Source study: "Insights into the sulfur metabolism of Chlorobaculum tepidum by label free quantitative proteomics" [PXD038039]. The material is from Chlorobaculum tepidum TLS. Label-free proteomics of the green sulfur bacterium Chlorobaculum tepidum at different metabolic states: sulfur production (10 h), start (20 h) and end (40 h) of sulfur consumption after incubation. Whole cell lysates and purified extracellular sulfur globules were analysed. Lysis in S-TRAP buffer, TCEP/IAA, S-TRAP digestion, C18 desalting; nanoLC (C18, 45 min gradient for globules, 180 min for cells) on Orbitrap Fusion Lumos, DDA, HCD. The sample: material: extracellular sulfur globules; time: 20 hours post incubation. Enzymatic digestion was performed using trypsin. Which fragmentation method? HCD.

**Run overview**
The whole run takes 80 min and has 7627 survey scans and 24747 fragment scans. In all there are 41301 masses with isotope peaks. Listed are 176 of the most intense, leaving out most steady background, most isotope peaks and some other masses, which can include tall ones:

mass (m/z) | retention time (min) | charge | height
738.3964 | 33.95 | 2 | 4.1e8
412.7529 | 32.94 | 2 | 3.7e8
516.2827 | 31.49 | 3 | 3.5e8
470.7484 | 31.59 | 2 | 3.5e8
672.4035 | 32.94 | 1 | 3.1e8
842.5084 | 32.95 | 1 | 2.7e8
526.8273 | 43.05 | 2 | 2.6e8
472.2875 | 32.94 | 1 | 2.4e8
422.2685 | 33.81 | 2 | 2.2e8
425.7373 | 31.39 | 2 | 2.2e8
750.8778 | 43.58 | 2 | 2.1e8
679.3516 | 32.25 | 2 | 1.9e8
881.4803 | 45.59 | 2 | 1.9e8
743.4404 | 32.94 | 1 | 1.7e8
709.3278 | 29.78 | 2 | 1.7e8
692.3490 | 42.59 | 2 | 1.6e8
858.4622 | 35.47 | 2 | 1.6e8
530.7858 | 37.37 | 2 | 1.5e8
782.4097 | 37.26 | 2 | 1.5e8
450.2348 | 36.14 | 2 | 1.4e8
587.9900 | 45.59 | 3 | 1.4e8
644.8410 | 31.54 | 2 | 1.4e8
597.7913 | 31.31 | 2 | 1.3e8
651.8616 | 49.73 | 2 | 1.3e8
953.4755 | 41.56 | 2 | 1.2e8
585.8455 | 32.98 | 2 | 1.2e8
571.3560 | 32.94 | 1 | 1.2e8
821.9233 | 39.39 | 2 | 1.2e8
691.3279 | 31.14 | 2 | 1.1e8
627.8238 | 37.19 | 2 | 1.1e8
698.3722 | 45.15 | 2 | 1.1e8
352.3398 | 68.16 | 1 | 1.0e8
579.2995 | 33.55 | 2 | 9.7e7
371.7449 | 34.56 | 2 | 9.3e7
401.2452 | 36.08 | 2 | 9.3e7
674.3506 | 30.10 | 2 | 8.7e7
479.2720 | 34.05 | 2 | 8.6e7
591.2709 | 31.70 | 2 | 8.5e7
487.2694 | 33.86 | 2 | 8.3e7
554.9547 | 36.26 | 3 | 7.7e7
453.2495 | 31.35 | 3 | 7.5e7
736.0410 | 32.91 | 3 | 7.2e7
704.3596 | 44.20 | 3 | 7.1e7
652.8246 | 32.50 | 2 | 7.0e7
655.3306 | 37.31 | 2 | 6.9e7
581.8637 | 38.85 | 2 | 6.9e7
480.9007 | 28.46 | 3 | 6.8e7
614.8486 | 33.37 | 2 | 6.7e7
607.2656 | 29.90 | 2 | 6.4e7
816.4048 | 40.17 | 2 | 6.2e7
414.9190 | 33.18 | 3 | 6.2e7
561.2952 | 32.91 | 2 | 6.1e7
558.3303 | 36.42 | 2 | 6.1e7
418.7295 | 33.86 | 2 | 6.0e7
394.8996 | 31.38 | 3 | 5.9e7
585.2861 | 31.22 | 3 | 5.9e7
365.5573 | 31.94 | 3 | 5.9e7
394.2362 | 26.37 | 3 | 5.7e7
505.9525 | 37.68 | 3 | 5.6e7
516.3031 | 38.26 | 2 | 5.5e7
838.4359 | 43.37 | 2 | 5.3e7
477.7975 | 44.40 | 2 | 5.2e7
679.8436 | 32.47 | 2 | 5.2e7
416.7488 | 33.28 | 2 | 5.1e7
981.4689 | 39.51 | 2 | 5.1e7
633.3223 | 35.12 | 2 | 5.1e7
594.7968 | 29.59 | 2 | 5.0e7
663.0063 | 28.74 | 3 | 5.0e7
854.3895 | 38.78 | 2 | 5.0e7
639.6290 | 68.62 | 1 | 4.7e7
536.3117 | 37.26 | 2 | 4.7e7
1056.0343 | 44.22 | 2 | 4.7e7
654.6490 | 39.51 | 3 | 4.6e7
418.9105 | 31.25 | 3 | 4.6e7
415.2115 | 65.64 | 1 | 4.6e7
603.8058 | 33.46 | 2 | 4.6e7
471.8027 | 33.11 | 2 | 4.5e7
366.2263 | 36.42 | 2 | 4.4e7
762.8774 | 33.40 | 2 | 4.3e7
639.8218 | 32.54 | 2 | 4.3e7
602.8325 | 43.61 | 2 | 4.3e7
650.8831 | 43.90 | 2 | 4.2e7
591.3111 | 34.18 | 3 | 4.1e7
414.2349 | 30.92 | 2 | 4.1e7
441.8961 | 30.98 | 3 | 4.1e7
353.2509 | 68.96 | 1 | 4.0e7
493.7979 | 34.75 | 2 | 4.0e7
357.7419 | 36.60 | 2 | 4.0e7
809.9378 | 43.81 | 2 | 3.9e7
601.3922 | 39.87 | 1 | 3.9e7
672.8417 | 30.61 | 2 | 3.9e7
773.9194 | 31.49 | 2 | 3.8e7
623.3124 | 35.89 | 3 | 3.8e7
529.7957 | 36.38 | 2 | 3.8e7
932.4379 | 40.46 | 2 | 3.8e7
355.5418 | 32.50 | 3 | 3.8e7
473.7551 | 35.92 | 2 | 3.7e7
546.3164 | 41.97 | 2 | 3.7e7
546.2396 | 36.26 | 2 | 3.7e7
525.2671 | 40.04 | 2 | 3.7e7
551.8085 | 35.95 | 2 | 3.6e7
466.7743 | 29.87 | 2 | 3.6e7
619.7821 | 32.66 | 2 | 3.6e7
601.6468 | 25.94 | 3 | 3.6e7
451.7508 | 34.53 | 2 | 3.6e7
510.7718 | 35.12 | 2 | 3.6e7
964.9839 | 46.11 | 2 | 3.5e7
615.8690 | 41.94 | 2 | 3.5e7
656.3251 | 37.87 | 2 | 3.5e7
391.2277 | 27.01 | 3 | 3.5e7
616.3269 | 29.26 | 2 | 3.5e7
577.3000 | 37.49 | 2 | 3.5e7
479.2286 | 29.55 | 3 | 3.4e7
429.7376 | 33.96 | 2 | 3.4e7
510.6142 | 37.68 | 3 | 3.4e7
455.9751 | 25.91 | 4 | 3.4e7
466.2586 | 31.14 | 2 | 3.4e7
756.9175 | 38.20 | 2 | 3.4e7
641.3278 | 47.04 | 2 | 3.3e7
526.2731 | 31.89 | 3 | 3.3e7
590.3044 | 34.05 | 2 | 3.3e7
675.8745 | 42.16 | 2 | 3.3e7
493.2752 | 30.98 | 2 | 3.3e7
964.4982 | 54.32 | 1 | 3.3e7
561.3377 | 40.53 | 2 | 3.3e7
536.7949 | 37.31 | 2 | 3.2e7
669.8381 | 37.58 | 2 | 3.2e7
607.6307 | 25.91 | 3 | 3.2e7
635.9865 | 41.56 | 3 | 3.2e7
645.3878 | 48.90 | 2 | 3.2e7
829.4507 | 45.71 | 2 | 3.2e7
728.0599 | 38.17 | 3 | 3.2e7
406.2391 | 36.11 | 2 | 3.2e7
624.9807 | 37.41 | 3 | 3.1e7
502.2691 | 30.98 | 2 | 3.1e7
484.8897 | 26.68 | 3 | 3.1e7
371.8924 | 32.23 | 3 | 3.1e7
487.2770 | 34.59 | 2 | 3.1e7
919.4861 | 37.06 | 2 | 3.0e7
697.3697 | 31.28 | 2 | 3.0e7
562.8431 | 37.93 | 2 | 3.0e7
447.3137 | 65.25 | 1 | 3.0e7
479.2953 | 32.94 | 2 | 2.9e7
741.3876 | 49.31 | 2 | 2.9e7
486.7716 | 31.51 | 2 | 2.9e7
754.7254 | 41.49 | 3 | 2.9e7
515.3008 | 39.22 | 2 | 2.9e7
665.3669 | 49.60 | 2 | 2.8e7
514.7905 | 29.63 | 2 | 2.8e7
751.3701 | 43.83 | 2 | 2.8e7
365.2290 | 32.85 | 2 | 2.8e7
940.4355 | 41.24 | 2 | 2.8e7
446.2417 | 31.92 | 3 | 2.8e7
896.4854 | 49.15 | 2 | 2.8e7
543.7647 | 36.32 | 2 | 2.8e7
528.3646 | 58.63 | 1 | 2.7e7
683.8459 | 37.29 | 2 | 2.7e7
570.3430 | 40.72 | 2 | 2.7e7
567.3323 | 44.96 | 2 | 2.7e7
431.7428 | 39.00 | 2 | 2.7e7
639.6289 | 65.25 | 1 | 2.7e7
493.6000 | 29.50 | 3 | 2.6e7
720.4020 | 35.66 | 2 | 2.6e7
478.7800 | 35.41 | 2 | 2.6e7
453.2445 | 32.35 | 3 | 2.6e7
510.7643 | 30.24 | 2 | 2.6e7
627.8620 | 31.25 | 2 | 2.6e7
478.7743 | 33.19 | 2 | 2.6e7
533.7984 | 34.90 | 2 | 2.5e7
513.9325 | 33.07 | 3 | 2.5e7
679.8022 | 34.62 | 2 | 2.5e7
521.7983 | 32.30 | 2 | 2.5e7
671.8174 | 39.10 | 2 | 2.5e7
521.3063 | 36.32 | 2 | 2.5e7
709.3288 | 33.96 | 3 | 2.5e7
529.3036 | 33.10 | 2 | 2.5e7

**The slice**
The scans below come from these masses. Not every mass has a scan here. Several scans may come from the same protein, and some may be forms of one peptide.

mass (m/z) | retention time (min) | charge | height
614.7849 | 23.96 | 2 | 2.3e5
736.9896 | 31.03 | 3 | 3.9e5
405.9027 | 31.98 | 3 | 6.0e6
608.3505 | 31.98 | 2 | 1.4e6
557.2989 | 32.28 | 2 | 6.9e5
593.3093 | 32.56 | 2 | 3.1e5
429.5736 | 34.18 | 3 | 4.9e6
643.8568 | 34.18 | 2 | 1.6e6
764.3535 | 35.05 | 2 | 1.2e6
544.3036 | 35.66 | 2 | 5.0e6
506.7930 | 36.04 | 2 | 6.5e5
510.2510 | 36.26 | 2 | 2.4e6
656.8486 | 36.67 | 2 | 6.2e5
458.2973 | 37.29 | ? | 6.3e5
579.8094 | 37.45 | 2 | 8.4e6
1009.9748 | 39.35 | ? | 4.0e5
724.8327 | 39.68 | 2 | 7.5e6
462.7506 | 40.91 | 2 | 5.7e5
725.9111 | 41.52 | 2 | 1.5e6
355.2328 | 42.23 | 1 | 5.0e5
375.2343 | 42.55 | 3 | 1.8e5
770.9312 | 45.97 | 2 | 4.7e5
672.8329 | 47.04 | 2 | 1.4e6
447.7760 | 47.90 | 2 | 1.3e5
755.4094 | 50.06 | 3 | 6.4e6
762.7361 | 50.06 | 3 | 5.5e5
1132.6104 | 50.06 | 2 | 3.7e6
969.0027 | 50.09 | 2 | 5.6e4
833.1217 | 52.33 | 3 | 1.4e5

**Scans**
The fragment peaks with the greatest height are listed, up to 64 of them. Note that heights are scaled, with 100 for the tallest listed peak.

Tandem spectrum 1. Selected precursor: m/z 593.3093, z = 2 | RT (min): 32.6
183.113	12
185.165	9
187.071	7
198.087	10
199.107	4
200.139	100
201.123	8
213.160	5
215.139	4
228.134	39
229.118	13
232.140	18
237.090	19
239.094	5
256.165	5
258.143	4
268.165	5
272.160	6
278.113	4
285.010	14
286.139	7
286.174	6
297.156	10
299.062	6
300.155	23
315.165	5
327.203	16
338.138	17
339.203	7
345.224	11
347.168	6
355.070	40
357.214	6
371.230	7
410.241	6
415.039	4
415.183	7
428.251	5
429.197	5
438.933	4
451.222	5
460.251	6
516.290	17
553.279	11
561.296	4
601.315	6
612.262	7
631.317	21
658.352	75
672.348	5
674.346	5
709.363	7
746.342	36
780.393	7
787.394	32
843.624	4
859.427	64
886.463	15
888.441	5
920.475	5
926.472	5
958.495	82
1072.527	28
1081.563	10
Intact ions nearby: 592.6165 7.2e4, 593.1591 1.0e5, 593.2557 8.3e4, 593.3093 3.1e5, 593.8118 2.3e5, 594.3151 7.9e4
Annotated peaks: 232.140 is y2; 347.168 is y3; 460.251 is y4; 561.296 is y5; 658.352 is y6; 787.394 is y7; 886.463 is y8; 1072.527 is y10; 300.155 is b3; 272.160 is a3; 286.139 is int. GEV; 415.183 is int. GEVE
Suggested sequence: IGEVEPTIDGR
Est. probability: 0.99
From: Oxidoreductase, FAD-binding (CT0565, Q8KEW7)

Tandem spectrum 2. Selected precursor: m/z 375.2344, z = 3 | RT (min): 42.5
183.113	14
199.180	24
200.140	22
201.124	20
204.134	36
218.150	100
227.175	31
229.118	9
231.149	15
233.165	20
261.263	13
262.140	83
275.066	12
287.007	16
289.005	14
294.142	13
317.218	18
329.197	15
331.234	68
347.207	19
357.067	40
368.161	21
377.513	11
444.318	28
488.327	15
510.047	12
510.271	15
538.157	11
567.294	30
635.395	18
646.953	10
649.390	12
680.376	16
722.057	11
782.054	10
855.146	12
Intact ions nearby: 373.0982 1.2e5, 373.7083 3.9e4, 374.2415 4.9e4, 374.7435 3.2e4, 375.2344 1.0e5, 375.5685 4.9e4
Annotated peaks: 218.150 is y2; 331.234 is y3; 444.318 is y4; 200.140 is b2; 347.207 is b3; 510.271 is b4; 567.294 is b5; 680.376 is b6; 201.124 is y2-NH3; 183.113 is b2-NH3; 329.197 is b3-H2O; 199.180 is int. LI-CO; 227.175 is int. LI; 368.161 is int. FYG
Suggested sequence: KAFYGLILAK
Est. probability: 0.99
From: LipD protein, putative (CT2049, Q8KAV2)

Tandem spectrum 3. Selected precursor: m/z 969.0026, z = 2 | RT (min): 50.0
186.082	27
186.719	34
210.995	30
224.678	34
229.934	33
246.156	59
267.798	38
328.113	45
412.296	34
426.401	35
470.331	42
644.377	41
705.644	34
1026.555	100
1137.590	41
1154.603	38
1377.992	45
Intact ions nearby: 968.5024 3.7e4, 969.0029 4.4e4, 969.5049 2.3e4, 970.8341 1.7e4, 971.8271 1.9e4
Annotated peaks: 246.156 is y2; 644.377 is y6; 1026.555 is y10; 1154.603 is y11; 1137.590 is y11-NH3; 328.113 is int. PDD
Suggested sequence: ALGPDDTIQPIGDLAVDAR
Est. probability: 0.60
From: LipD protein, putative (CT2049, Q8KAV2), if the peptide is right

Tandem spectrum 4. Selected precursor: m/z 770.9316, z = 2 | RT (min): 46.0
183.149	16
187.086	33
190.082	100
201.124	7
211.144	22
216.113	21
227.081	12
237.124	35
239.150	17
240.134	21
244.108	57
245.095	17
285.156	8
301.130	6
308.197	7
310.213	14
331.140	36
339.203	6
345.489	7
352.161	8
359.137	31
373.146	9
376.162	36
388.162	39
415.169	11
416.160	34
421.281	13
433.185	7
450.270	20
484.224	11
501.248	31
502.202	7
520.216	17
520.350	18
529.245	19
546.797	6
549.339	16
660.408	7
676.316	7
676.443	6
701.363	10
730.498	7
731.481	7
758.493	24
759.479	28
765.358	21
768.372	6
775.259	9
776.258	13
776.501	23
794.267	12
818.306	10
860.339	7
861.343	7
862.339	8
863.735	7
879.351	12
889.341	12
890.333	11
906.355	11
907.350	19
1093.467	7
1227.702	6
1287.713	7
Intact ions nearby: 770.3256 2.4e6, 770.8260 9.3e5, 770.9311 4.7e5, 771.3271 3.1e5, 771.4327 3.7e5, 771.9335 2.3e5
Annotated peaks: 237.124 is y2; 765.358 is y7; 776.501 is b7; 701.363 is y7-CH4SO; 239.150 is b2-H2O; 240.134 is b2-NH3; 450.270 is b4-NH3; 660.408 is b6-NH3; 758.493 is b7-H2O; 759.479 is b7-NH3; 1287.713 is b12-NH3
Suggested sequence: QKPLPIVPM(ox)NGIFA
Est. probability: 0.60
From: Carotenoid phi-ring synthase (crtU, Q8KFK3), if the peptide is right

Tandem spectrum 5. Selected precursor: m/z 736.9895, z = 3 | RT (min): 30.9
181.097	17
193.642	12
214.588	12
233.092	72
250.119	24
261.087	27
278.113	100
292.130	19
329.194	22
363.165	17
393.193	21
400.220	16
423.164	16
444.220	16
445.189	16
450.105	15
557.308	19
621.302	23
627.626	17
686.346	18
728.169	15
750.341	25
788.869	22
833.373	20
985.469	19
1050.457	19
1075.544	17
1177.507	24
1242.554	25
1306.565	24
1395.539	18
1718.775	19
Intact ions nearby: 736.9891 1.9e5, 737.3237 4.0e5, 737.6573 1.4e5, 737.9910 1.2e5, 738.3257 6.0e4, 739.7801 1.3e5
Annotated peaks: 393.193 is y3; 621.302 is y5; 750.341 is y6; 278.113 is b2; 329.194 is y3-CH4SO; 444.220 is y4-CH4SO; 557.308 is y5-CH4SO; 686.346 is y6-CH4SO; 1306.565 is y11-CH4SO; 261.087 is b2-NH3; 423.164 is b3-H2O; 250.119 is a2; 363.165 is int. YQA; 400.220 is int. AAKE
Suggested sequence: YNYQAAKEQSEM(ox)EIDM(ox)AR
Est. probability: 0.60
From: LipD protein, putative (CT2049, Q8KAV2), if the peptide is right

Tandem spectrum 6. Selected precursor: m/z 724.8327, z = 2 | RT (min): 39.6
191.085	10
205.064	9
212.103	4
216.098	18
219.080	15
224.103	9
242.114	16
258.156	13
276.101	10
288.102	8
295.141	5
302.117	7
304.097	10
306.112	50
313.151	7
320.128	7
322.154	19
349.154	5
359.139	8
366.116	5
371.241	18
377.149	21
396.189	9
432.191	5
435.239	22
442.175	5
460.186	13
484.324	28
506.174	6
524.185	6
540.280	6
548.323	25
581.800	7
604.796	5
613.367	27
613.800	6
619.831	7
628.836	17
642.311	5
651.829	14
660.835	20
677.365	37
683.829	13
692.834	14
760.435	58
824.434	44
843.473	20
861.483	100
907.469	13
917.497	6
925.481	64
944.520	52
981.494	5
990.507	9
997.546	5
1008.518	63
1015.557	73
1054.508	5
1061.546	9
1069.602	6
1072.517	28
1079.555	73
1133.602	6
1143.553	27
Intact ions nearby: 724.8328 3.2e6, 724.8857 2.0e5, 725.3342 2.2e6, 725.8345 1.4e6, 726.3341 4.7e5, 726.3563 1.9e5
Annotated peaks: 322.154 is y2; 435.239 is y3; 548.323 is y4; 677.365 is y5; 824.434 is y6; 925.481 is y7; 524.185 is b5; 258.156 is y2-CH4SO; 371.241 is y3-CH4SO; 484.324 is y4-CH4SO; 613.367 is y5-CH4SO; 760.435 is y6-CH4SO; 861.483 is y7-CH4SO; 907.469 is y7-H2O; 506.174 is b5-H2O; 692.834 is prec-CH4SO^2
Suggested sequence: TGMAM(diox)TFELLM(ox)R
Est. probability: 0.45
Competing matches: TGM(diox)AMTFELLM(ox)R [0.40]
From: LipD protein, putative (CT2049, Q8KAV2)

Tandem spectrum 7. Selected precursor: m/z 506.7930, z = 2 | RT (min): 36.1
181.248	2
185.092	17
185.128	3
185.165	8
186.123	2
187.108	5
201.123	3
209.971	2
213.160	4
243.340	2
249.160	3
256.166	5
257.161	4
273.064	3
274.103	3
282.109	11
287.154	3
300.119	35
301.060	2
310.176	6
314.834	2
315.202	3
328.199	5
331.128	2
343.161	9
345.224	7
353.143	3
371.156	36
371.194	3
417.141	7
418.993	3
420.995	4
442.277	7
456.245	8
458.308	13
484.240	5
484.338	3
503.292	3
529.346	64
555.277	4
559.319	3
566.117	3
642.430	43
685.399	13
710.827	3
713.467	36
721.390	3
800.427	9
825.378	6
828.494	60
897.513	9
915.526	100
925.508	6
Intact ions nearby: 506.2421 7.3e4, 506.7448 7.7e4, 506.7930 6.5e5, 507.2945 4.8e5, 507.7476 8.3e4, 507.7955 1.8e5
Annotated peaks: 345.224 is y3; 458.308 is y4; 529.346 is y5; 642.430 is y6; 713.467 is y7; 828.494 is y8; 915.526 is y9; 185.092 is b2; 300.119 is b3; 371.156 is b4; 484.240 is b5; 555.277 is b6; 257.161 is y2-NH3; 328.199 is y3-NH3; 897.513 is y9-H2O; 282.109 is b3-H2O; 353.143 is b4-H2O; 721.390 is b8-H2O; 343.161 is a4; 456.245 is a5; 185.128 is int. AI; 256.166 is int. AIA; 274.103 is int. SDA; 371.194 is int. DAIA
Suggested sequence: PSDAIAIAVR
Est. probability: 0.99
From: BFN domain-containing protein (CT0265, Q8KFQ7)

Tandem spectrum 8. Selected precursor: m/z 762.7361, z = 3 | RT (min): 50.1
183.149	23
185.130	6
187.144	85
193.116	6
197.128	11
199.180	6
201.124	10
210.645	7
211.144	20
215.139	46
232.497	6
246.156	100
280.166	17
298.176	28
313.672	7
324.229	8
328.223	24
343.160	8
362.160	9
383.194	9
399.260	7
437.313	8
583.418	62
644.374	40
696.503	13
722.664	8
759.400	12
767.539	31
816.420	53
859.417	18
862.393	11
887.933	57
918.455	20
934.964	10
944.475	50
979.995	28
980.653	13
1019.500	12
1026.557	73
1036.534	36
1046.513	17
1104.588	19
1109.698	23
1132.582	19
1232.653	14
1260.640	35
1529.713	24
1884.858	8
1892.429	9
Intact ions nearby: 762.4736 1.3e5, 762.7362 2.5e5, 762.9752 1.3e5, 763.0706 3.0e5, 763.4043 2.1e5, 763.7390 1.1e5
Annotated peaks: 246.156 is y2; 644.374 is y6; 759.400 is y7; 816.420 is y8; 1026.557 is y10; 859.417 is y16^2; 887.933 is y17^2; 944.475 is y18^2; 979.995 is y19^2; 1036.534 is y20^2; 215.139 is b2; 328.223 is b3; 399.260 is b4; 918.455 is b9; 1019.500 is b10; 1132.582 is b11; 1260.640 is b12; 197.128 is b2-H2O; 187.144 is a2; 1104.588 is a11; 1232.653 is a12; 183.149 is int. PI-CO; 185.130 is int. LA; 211.144 is int. PI; 383.194 is int. PIGD
Suggested sequence: TILALGPDDTIQPIGDLAVDAR, carrying a sodium ion in place of a proton (+21.982 Da) at an undetermined site
Est. probability: 0.90
From: LipD protein, putative (CT2049, Q8KAV2)

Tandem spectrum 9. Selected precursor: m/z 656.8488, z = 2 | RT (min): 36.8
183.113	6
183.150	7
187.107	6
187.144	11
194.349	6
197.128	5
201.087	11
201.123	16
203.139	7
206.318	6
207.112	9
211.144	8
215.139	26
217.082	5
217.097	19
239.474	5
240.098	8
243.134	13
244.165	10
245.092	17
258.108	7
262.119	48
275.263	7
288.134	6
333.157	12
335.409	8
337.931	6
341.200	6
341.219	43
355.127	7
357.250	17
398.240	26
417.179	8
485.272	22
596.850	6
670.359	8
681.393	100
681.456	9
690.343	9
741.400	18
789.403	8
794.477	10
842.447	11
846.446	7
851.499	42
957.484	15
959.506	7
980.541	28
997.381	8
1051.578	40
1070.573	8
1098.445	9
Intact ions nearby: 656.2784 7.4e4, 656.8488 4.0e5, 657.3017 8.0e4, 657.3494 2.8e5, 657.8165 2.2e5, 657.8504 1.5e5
Annotated peaks: 244.165 is y2; 341.219 is y3; 398.240 is y4; 485.272 is y5; 681.393 is y7; 341.200 is y7^2; 794.477 is y8; 851.499 is y9; 980.541 is y10; 1051.578 is y11; 262.119 is b2; 333.157 is b3; 245.092 is b2-NH3; 183.150 is int. LP-CO; 187.107 is int. VS; 197.128 is int. PV; 201.087 is int. AE; 211.144 is int. LP; 240.098 is int. AEG-H2O; 258.108 is int. AEG
Suggested sequence: FNAEGLPVSGPPK
Est. probability: 0.99
From: Carotenoid phi-ring synthase (crtU, Q8KFK3)

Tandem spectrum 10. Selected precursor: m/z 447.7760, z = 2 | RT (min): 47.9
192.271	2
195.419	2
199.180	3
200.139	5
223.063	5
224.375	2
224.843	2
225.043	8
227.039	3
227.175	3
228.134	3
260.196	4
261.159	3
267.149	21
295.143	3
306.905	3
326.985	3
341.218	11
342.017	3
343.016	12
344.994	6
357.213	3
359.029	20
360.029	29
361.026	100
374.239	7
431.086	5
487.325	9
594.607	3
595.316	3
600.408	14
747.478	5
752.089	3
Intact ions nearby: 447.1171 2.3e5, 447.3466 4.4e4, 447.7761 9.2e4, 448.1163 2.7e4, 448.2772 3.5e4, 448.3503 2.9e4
Annotated peaks: 260.196 is y2; 374.239 is y3; 487.325 is y4; 600.408 is y5; 747.478 is y6; 295.143 is b2; 357.213 is y3-NH3; 267.149 is a2; 341.218 is int. ILN
Suggested sequence: FFILNIK
Est. probability: 0.99
From: Uncharacterized protein (CT0118, Q8KG50)

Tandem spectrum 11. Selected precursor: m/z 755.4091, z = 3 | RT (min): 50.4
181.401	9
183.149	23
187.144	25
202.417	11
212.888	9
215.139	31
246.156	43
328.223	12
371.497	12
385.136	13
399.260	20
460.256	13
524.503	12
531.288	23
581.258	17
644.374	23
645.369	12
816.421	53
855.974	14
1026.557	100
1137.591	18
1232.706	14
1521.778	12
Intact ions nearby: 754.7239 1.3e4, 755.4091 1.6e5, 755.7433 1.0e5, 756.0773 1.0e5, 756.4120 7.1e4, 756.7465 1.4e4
Relative to scan 8, the neutral mass is about 21.98 Da lighter. Shared peaks include scan 8's b2, b3, b4, y2, y6, y8 and y10.
Annotated peaks: 246.156 is y2; 460.256 is y4; 531.288 is y5; 644.374 is y6; 816.421 is y8; 1026.557 is y10; 215.139 is b2; 328.223 is b3; 399.260 is b4; 1137.591 is y11-NH3; 187.144 is a2; 385.136 is int. GPDD
Suggested sequence: TILALGPDDTIQPIGDLAVDAR
Est. probability: 0.90
From: LipD protein, putative (CT2049, Q8KAV2)

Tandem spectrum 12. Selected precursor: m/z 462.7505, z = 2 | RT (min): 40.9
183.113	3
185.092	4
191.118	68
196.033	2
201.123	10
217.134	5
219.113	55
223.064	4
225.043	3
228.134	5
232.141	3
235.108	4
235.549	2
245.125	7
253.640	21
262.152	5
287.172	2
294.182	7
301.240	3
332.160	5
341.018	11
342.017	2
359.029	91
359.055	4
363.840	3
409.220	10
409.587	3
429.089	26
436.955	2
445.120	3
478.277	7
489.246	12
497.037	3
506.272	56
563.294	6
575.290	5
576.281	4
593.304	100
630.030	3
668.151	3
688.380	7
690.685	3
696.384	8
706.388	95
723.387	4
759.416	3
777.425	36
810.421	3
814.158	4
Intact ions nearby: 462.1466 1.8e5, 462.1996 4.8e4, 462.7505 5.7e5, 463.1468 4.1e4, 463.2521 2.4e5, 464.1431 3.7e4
Annotated peaks: 262.152 is y2; 409.220 is y3; 506.272 is y4; 253.640 is y4^2; 593.304 is y5; 706.388 is y6; 777.425 is y7; 219.113 is b2; 245.125 is y2-NH3; 489.246 is y4-NH3; 575.290 is y5-H2O; 576.281 is y5-NH3; 688.380 is y6-H2O; 759.416 is y7-H2O; 191.118 is a2; 183.113 is int. IS-H2O; 185.092 is int. SP; 201.123 is int. IS; 235.108 is int. FS; 332.160 is int. SPF
Suggested sequence: FAISPFSR
Est. probability: 0.99
From: Rubrerythrin diiron-binding domain-containing protein (CT1594, Q8KC32)

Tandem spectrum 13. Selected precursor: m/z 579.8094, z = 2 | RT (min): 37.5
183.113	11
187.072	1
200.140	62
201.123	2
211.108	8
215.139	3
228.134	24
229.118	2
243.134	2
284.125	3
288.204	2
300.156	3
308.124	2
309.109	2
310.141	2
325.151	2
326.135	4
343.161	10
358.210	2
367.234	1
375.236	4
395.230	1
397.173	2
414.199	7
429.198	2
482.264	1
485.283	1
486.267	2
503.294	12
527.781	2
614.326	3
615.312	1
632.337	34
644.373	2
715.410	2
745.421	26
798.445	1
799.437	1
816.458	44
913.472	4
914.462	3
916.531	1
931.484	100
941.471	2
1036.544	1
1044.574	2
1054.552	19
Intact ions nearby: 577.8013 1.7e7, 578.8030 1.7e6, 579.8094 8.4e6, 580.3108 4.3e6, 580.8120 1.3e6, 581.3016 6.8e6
Annotated peaks: 288.204 is y2; 375.236 is y3; 503.294 is y4; 632.337 is y5; 745.421 is y6; 816.458 is y7; 931.484 is y8; 1044.574 is y9; 228.134 is b2; 343.161 is b3; 414.199 is b4; 358.210 is y3-NH3; 485.283 is y4-H2O; 486.267 is y4-NH3; 614.326 is y5-H2O; 615.312 is y5-NH3; 798.445 is y7-H2O; 799.437 is y7-NH3; 913.472 is y8-H2O; 914.462 is y8-NH3; 211.108 is b2-NH3; 325.151 is b3-H2O; 326.135 is b3-NH3; 397.173 is b4-NH3; 200.140 is a2; 183.113 is int. SI-H2O; 187.072 is int. DA; 201.123 is int. SI; 215.139 is int. IE-CO; 229.118 is int. LD; 243.134 is int. IE; 300.156 is int. LDA; 429.198 is int. DAIE
Suggested sequence: NLDAIEQSIR
Est. probability: 0.99
From: LipD protein, putative (CT2049, Q8KAV2)

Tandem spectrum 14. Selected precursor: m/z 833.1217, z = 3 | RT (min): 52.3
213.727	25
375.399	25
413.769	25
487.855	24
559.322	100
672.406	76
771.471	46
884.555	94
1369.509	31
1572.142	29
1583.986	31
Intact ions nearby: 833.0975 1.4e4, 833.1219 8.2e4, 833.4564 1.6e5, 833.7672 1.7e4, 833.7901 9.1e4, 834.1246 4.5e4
Annotated peaks: 559.322 is y5; 672.406 is y6; 771.471 is y7; 884.555 is y8
Suggested sequence: LTNDNILGTIAGDDTVLVIPSTVR
Est. probability: 0.60
From: Arginine repressor (argR, Q8KDE1), if the peptide is right

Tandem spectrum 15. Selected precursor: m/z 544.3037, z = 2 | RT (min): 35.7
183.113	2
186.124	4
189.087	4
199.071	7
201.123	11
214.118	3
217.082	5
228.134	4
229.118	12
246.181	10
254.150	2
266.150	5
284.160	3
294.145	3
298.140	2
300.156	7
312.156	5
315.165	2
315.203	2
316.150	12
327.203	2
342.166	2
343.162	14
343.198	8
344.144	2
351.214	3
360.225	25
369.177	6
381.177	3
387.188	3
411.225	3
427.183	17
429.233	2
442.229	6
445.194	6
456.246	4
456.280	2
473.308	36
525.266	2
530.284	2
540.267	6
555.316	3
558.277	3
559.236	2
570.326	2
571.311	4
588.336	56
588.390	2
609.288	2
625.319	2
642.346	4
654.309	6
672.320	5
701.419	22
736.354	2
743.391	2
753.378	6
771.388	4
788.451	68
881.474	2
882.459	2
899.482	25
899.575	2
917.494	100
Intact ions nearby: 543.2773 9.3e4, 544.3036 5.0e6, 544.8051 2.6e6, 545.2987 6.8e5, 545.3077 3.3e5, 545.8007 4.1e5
Annotated peaks: 246.181 is y2; 360.225 is y3; 473.308 is y4; 588.336 is y5; 701.419 is y6; 351.214 is y6^2; 788.451 is y7; 917.494 is y8; 300.156 is b3; 387.188 is b4; 343.198 is y3-NH3; 456.280 is y4-NH3; 570.326 is y5-H2O; 571.311 is y5-NH3; 899.482 is y8-H2O; 369.177 is b4-H2O; 183.113 is int. SI-H2O; 186.124 is int. NV-CO; 189.087 is int. ES-CO; 199.071 is int. ES-H2O; 201.123 is int. SI; 214.118 is int. NV; 217.082 is int. ES; 228.134 is int. LN; 229.118 is int. VE; 298.140 is int. VES-H2O; 316.150 is int. VES; 327.203 is int. LNV; 343.162 is int. DLN; 429.233 is int. VESI; 442.229 is int. DLNV; 445.194 is int. ESID; 456.246 is int. IDLN
Suggested sequence: AVESIDLNVK
Est. probability: 0.99
From: LipD protein, putative (CT2049, Q8KAV2)

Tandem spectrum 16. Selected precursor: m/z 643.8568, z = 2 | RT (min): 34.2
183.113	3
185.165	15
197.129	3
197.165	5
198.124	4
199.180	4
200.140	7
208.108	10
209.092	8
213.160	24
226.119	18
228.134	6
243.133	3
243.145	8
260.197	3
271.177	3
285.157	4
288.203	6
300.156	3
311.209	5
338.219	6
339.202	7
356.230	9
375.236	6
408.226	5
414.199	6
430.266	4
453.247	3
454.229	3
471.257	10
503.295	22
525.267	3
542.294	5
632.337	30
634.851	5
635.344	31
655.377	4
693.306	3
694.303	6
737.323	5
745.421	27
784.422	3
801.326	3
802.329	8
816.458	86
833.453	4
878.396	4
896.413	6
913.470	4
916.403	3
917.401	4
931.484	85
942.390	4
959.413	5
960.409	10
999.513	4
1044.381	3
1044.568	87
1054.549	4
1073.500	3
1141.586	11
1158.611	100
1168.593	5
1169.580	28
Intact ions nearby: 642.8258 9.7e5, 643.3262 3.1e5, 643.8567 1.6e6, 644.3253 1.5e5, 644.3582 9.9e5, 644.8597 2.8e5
Relative to scan 13, the neutral mass is about 128.09 Da heavier. The peaks in common include that scan's y2, y3, y4, y5, y6, y7, y8 and y9. Moved by the same mass: scan 13's b2 to 356.230 (b3 here), b3 to 471.257 (b4 here), b4 to 542.294 (b5 here).
Annotated peaks: 288.203 is y2; 375.236 is y3; 503.295 is y4; 632.337 is y5; 745.421 is y6; 816.458 is y7; 931.484 is y8; 1044.568 is y9; 1158.611 is y10; 243.145 is b2; 356.230 is b3; 471.257 is b4; 542.294 is b5; 655.377 is b6; 784.422 is b7; 999.513 is b9; 271.177 is y2-NH3; 913.470 is y8-H2O; 1141.586 is y10-NH3; 226.119 is b2-NH3; 338.219 is b3-H2O; 339.202 is b3-NH3; 453.247 is b4-H2O; 454.229 is b4-NH3; 525.267 is b5-NH3; 634.851 is prec-H2O^2; 635.344 is prec-NH3^2; 200.140 is int. NL-CO; 228.134 is int. NL; 243.133 is int. IE; 300.156 is int. LDA; 414.199 is int. NLDA
Suggested sequence: KNLDAIEQSIR
Est. probability: 0.99
From: LipD protein, putative (CT2049, Q8KAV2)

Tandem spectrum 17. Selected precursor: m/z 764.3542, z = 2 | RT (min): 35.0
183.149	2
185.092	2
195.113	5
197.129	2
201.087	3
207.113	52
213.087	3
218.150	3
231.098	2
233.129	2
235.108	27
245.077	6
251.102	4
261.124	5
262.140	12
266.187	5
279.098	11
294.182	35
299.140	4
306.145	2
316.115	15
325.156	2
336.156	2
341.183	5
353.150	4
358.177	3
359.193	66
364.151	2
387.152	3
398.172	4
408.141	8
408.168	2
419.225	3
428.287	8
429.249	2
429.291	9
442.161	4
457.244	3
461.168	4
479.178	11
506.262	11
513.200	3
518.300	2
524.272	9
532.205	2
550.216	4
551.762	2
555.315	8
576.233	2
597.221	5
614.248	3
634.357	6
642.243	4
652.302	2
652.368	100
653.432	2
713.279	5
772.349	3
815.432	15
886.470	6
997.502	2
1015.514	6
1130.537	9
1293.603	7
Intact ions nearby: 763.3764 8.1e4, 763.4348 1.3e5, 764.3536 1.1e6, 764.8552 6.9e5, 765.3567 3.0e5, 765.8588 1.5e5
Annotated peaks: 262.140 is y2; 359.193 is y3; 555.315 is y5; 652.368 is y6; 815.432 is y7; 886.470 is y8; 1015.514 is y9; 1130.537 is y10; 1293.603 is y11; 235.108 is b2; 398.172 is b3; 513.200 is b4; 642.243 is b5; 713.279 is b6; 341.183 is y3-H2O; 634.357 is y6-H2O; 997.502 is y9-H2O; 207.113 is a2; 614.248 is a5; 185.092 is int. PD-CO; 195.113 is int. PP; 197.129 is int. PV; 201.087 is int. EA; 213.087 is int. PD; 233.129 is int. YP-CO; 245.077 is int. DE; 251.102 is int. YD-CO; 261.124 is int. YP; 279.098 is int. YD; 294.182 is int. PPV; 316.115 is int. DEA; 358.177 is int. YPP; 364.151 is int. EAY; 408.141 is int. YDE; 442.161 is int. YYD; 457.244 is int. YPPV; 479.178 is int. YDEA; 506.262 is int. PPVPD
Suggested sequence: AYYDEAYPPVPDK
Est. probability: 0.99
From: Uncharacterized protein (CT0118, Q8KG50)

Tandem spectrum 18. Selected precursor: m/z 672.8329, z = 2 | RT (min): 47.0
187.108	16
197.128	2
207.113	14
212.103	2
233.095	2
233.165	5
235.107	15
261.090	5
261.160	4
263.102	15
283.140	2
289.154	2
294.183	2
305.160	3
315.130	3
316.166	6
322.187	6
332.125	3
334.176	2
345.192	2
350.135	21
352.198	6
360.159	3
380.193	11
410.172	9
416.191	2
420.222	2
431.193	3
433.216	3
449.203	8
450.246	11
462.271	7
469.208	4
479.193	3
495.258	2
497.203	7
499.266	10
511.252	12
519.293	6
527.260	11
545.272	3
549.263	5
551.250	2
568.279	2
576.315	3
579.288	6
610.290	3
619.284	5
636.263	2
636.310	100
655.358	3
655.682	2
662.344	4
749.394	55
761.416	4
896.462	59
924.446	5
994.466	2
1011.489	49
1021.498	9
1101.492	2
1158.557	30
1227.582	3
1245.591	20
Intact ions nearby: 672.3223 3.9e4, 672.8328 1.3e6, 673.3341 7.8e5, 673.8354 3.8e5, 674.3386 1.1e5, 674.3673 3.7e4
Annotated peaks: 322.187 is y2; 450.246 is y3; 579.288 is y4; 636.310 is y5; 749.394 is y6; 896.462 is y7; 1011.489 is y8; 1158.557 is y9; 1245.591 is y10; 187.108 is b2; 334.176 is b3; 449.203 is b4; 305.160 is y2-NH3; 433.216 is y3-NH3; 619.284 is y5-NH3; 994.466 is y8-NH3; 1227.582 is y10-H2O; 316.166 is b3-H2O; 431.193 is b4-H2O; 207.113 is int. SF-CO; 233.165 is int. FI-CO; 235.107 is int. SF; 261.160 is int. FI; 263.102 is int. FD; 315.130 is int. GEQ; 332.125 is int. SFD-H2O; 350.135 is int. SFD; 410.172 is int. FDF; 497.203 is int. SFDF
Suggested sequence: VSFDFIGEQFR
Est. probability: 0.99
From: LipD protein, putative (CT2049, Q8KAV2)

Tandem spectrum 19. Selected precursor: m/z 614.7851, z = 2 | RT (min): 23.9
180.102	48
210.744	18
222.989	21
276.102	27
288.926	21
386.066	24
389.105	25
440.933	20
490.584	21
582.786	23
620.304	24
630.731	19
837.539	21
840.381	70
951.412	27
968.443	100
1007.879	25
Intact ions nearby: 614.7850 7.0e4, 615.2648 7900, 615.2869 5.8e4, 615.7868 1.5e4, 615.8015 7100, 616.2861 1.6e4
Annotated peaks: 620.304 is y6; 840.381 is y8; 968.443 is y9; 951.412 is y9-NH3; 582.786 is prec-CH4SO^2; 276.102 is int. M(ox)Q
Suggested sequence: IM(ox)QGYSSEAAR
Est. probability: 0.90
From: LipD protein, putative (CT2049, Q8KAV2)

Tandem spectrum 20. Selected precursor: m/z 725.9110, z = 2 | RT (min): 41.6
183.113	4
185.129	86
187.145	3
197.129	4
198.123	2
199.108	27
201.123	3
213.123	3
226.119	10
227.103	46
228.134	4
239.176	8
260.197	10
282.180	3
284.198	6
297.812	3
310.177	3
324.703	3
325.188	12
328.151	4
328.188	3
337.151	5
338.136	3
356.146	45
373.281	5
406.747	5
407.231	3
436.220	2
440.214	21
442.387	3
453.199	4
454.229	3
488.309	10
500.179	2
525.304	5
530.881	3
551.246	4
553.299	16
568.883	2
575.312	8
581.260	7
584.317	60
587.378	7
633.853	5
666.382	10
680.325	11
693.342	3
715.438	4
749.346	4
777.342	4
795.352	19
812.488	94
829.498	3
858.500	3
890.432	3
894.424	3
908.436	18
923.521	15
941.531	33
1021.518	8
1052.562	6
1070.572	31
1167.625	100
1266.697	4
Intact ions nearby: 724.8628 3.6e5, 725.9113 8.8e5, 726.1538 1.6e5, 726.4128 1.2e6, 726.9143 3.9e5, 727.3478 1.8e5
Annotated peaks: 260.197 is y2; 373.281 is y3; 488.309 is y4; 587.378 is y5; 715.438 is y6; 812.488 is y7; 406.747 is y7^2; 941.531 is y8; 1070.572 is y9; 1167.625 is y10; 584.317 is y10^2; 1266.697 is y11; 633.853 is y11^2; 185.129 is b2; 284.198 is b3; 923.521 is y8-H2O; 1052.562 is y9-H2O; 575.312 is y10-H2O^2; 197.129 is int. VP; 198.123 is int. PQ-CO; 199.108 is int. PE-CO; 226.119 is int. PQ; 227.103 is int. PE; 228.134 is int. QV; 325.188 is int. PQV; 328.188 is int. VDI; 338.136 is int. PEE-H2O; 356.146 is int. PEE; 440.214 is int. PQVD; 453.199 is int. PEEP; 454.229 is int. EPQV; 553.299 is int. PQVDI; 581.260 is int. PEEPQ; 666.382 is int. PQVDII; 680.325 is int. PEEPQV
Suggested sequence: LAVPEEPQVDIIK
Est. probability: 0.99
From: Arginine repressor (argR, Q8KDE1)

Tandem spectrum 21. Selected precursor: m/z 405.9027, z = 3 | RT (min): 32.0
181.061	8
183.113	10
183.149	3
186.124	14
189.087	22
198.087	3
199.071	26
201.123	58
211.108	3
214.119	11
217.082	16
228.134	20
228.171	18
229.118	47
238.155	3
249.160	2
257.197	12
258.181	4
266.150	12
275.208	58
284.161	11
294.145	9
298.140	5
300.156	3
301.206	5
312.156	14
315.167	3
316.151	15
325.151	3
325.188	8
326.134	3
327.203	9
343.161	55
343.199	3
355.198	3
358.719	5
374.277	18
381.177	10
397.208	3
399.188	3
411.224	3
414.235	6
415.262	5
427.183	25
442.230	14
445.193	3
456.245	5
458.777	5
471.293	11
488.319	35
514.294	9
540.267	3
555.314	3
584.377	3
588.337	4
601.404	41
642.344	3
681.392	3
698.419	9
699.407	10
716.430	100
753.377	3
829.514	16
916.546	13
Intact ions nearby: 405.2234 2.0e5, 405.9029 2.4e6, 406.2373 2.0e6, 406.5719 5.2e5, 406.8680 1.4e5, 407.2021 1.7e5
Relative to scan 15, this peptide measures about 128.09 Da heavier. Shared peaks include that scan's b3. Shifted by that mass: scan 15's y2 to 374.277 (y3 here), y3 to 488.319 (y4 here), y4 to 601.404 (y5 here), y5 to 716.430 (y6 here), y6 to 829.514 (y7 here).
Annotated peaks: 275.208 is y2; 374.277 is y3; 488.319 is y4; 601.404 is y5; 301.206 is y5^2; 716.430 is y6; 358.719 is y6^2; 829.514 is y7; 415.262 is y7^2; 916.546 is y8; 458.777 is y8^2; 300.156 is b3; 257.197 is y2-H2O; 258.181 is y2-NH3; 471.293 is y4-NH3; 584.377 is y5-NH3; 698.419 is y6-H2O; 699.407 is y6-NH3; 514.294 is y9-H2O^2; 183.113 is int. SI-H2O; 186.124 is int. NV-CO; 189.087 is int. ES-CO; 199.071 is int. ES-H2O; 201.123 is int. SI; 211.108 is int. VE-H2O; 214.119 is int. NV; 217.082 is int. ES; 228.134 is int. LN; 228.171 is int. VK; 229.118 is int. VE; 298.140 is int. VES-H2O; 316.151 is int. VES; 327.203 is int. LNV; 343.161 is int. DLN; 442.230 is int. DLNV; 445.193 is int. ESID; 456.245 is int. IDLN
Suggested sequence: AVESIDLNVKK
Est. probability: 0.99
From: LipD protein, putative (CT2049, Q8KAV2)

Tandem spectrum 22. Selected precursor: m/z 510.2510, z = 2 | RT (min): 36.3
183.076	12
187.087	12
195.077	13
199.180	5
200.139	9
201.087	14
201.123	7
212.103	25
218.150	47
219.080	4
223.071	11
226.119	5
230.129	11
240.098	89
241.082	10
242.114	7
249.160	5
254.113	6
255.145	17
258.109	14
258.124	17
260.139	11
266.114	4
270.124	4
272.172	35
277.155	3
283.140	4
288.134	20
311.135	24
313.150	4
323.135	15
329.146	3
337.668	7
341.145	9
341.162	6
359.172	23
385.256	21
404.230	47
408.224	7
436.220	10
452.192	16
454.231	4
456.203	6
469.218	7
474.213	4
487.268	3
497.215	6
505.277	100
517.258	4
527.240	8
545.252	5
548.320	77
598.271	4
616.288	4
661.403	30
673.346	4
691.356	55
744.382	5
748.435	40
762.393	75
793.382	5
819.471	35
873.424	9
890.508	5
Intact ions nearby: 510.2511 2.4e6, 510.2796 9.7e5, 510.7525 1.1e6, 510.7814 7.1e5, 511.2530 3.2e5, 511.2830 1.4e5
Annotated peaks: 218.150 is y2; 404.230 is y3; 505.277 is y4; 691.356 is y5; 762.393 is y6; 258.109 is b2; 329.146 is b3; 200.139 is y2-H2O; 201.123 is y2-NH3; 487.268 is y4-H2O; 673.346 is y5-H2O; 337.668 is y5-NH3^2; 744.382 is y6-H2O; 873.424 is y7-NH3; 240.098 is b2-H2O; 241.082 is b2-NH3; 311.135 is b3-H2O; 497.215 is b4-H2O; 230.129 is int. AW-CO; 258.124 is int. AW; 260.139 is int. WT-CO; 270.124 is int. WT-H2O; 288.134 is int. WT; 341.162 is int. AWT-H2O; 359.172 is int. AWT; 456.203 is int. WTW-H2O; 474.213 is int. WTW; 545.252 is int. AWTW
Suggested sequence: EQAWTWAK
Est. probability: 0.99
From: LipD protein, putative (CT2049, Q8KAV2)
Likely interfering peptide: EAASLYIPR [z=2] - 201.087 is b2; 272.172 is y2; 385.256 is y3; 548.320 is y4; 661.403 is y5; 748.435 is y6; 819.471 is y7; 890.508 is y8

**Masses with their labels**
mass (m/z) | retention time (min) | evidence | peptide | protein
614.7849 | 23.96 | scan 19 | IM(ox)QGYSSEAAR | LipD protein, putative (Q8KAV2)
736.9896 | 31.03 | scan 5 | YNYQAAKEQSEM(ox)EIDM(ox)AR (uncertain) | LipD protein, putative (Q8KAV2), if the peptide is right
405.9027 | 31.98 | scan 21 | AVESIDLNVKK | LipD protein, putative (Q8KAV2)
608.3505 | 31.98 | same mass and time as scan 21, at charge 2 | AVESIDLNVKK | LipD protein, putative (Q8KAV2)
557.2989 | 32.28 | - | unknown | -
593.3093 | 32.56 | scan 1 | IGEVEPTIDGR | Oxidoreductase, FAD-binding (Q8KEW7)
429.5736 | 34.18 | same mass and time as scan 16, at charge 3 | KNLDAIEQSIR | LipD protein, putative (Q8KAV2)
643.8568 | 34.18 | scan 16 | KNLDAIEQSIR | LipD protein, putative (Q8KAV2)
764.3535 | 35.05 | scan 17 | AYYDEAYPPVPDK | Uncharacterized protein (Q8KG50)
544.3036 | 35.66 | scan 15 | AVESIDLNVK | LipD protein, putative (Q8KAV2)
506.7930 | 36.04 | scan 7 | PSDAIAIAVR | BFN domain-containing protein (Q8KFQ7)
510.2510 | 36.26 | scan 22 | EQAWTWAK | LipD protein, putative (Q8KAV2)
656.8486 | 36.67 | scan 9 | FNAEGLPVSGPPK | crtU
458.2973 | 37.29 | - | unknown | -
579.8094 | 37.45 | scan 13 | NLDAIEQSIR | LipD protein, putative (Q8KAV2)
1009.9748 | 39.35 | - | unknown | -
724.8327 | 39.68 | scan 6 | TGMAM(diox)TFELLM(ox)R (site uncertain) | LipD protein, putative (Q8KAV2)
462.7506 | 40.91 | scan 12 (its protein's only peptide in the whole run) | FAISPFSR | Rubrerythrin diiron-binding domain-containing protein (Q8KC32) (rests on one peptide)
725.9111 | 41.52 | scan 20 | LAVPEEPQVDIIK | argR
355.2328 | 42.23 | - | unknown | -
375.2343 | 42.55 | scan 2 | KAFYGLILAK | LipD protein, putative (Q8KAV2)
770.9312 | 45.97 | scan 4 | QKPLPIVPM(ox)NGIFA (uncertain) | crtU, if the peptide is right
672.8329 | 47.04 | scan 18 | VSFDFIGEQFR | LipD protein, putative (Q8KAV2)
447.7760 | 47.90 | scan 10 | FFILNIK | Uncharacterized protein (Q8KG50)
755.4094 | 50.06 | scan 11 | TILALGPDDTIQPIGDLAVDAR | LipD protein, putative (Q8KAV2)
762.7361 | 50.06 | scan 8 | TILALGPDDTIQPIGDLAVDAR with a sodium ion in place of a proton (+21.982 Da) (unlocalised) | LipD protein, putative (Q8KAV2)
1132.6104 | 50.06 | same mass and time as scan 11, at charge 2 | TILALGPDDTIQPIGDLAVDAR | LipD protein, putative (Q8KAV2)
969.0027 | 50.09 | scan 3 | ALGPDDTIQPIGDLAVDAR (uncertain) | LipD protein, putative (Q8KAV2), if the peptide is right
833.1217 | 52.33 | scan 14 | LTNDNILGTIAGDDTVLVIPSTVR (uncertain) | argR, if the peptide is right

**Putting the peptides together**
- Scans 2, 6, 8, 11, 13, 15, 16, 18, 19, 21 and 22: 10 peptides of LipD protein, putative (CT2049, Q8KAV2). These scans cover residues 160-201, 243-264 and 397-427 of its 450 residues. Scans 3 and 5 may belong here too.
- Scans 10 and 17: 2 peptides of Uncharacterized protein (CT0118, Q8KG50). These scans cover residues 8-20 and 36-42 of its 52 residues.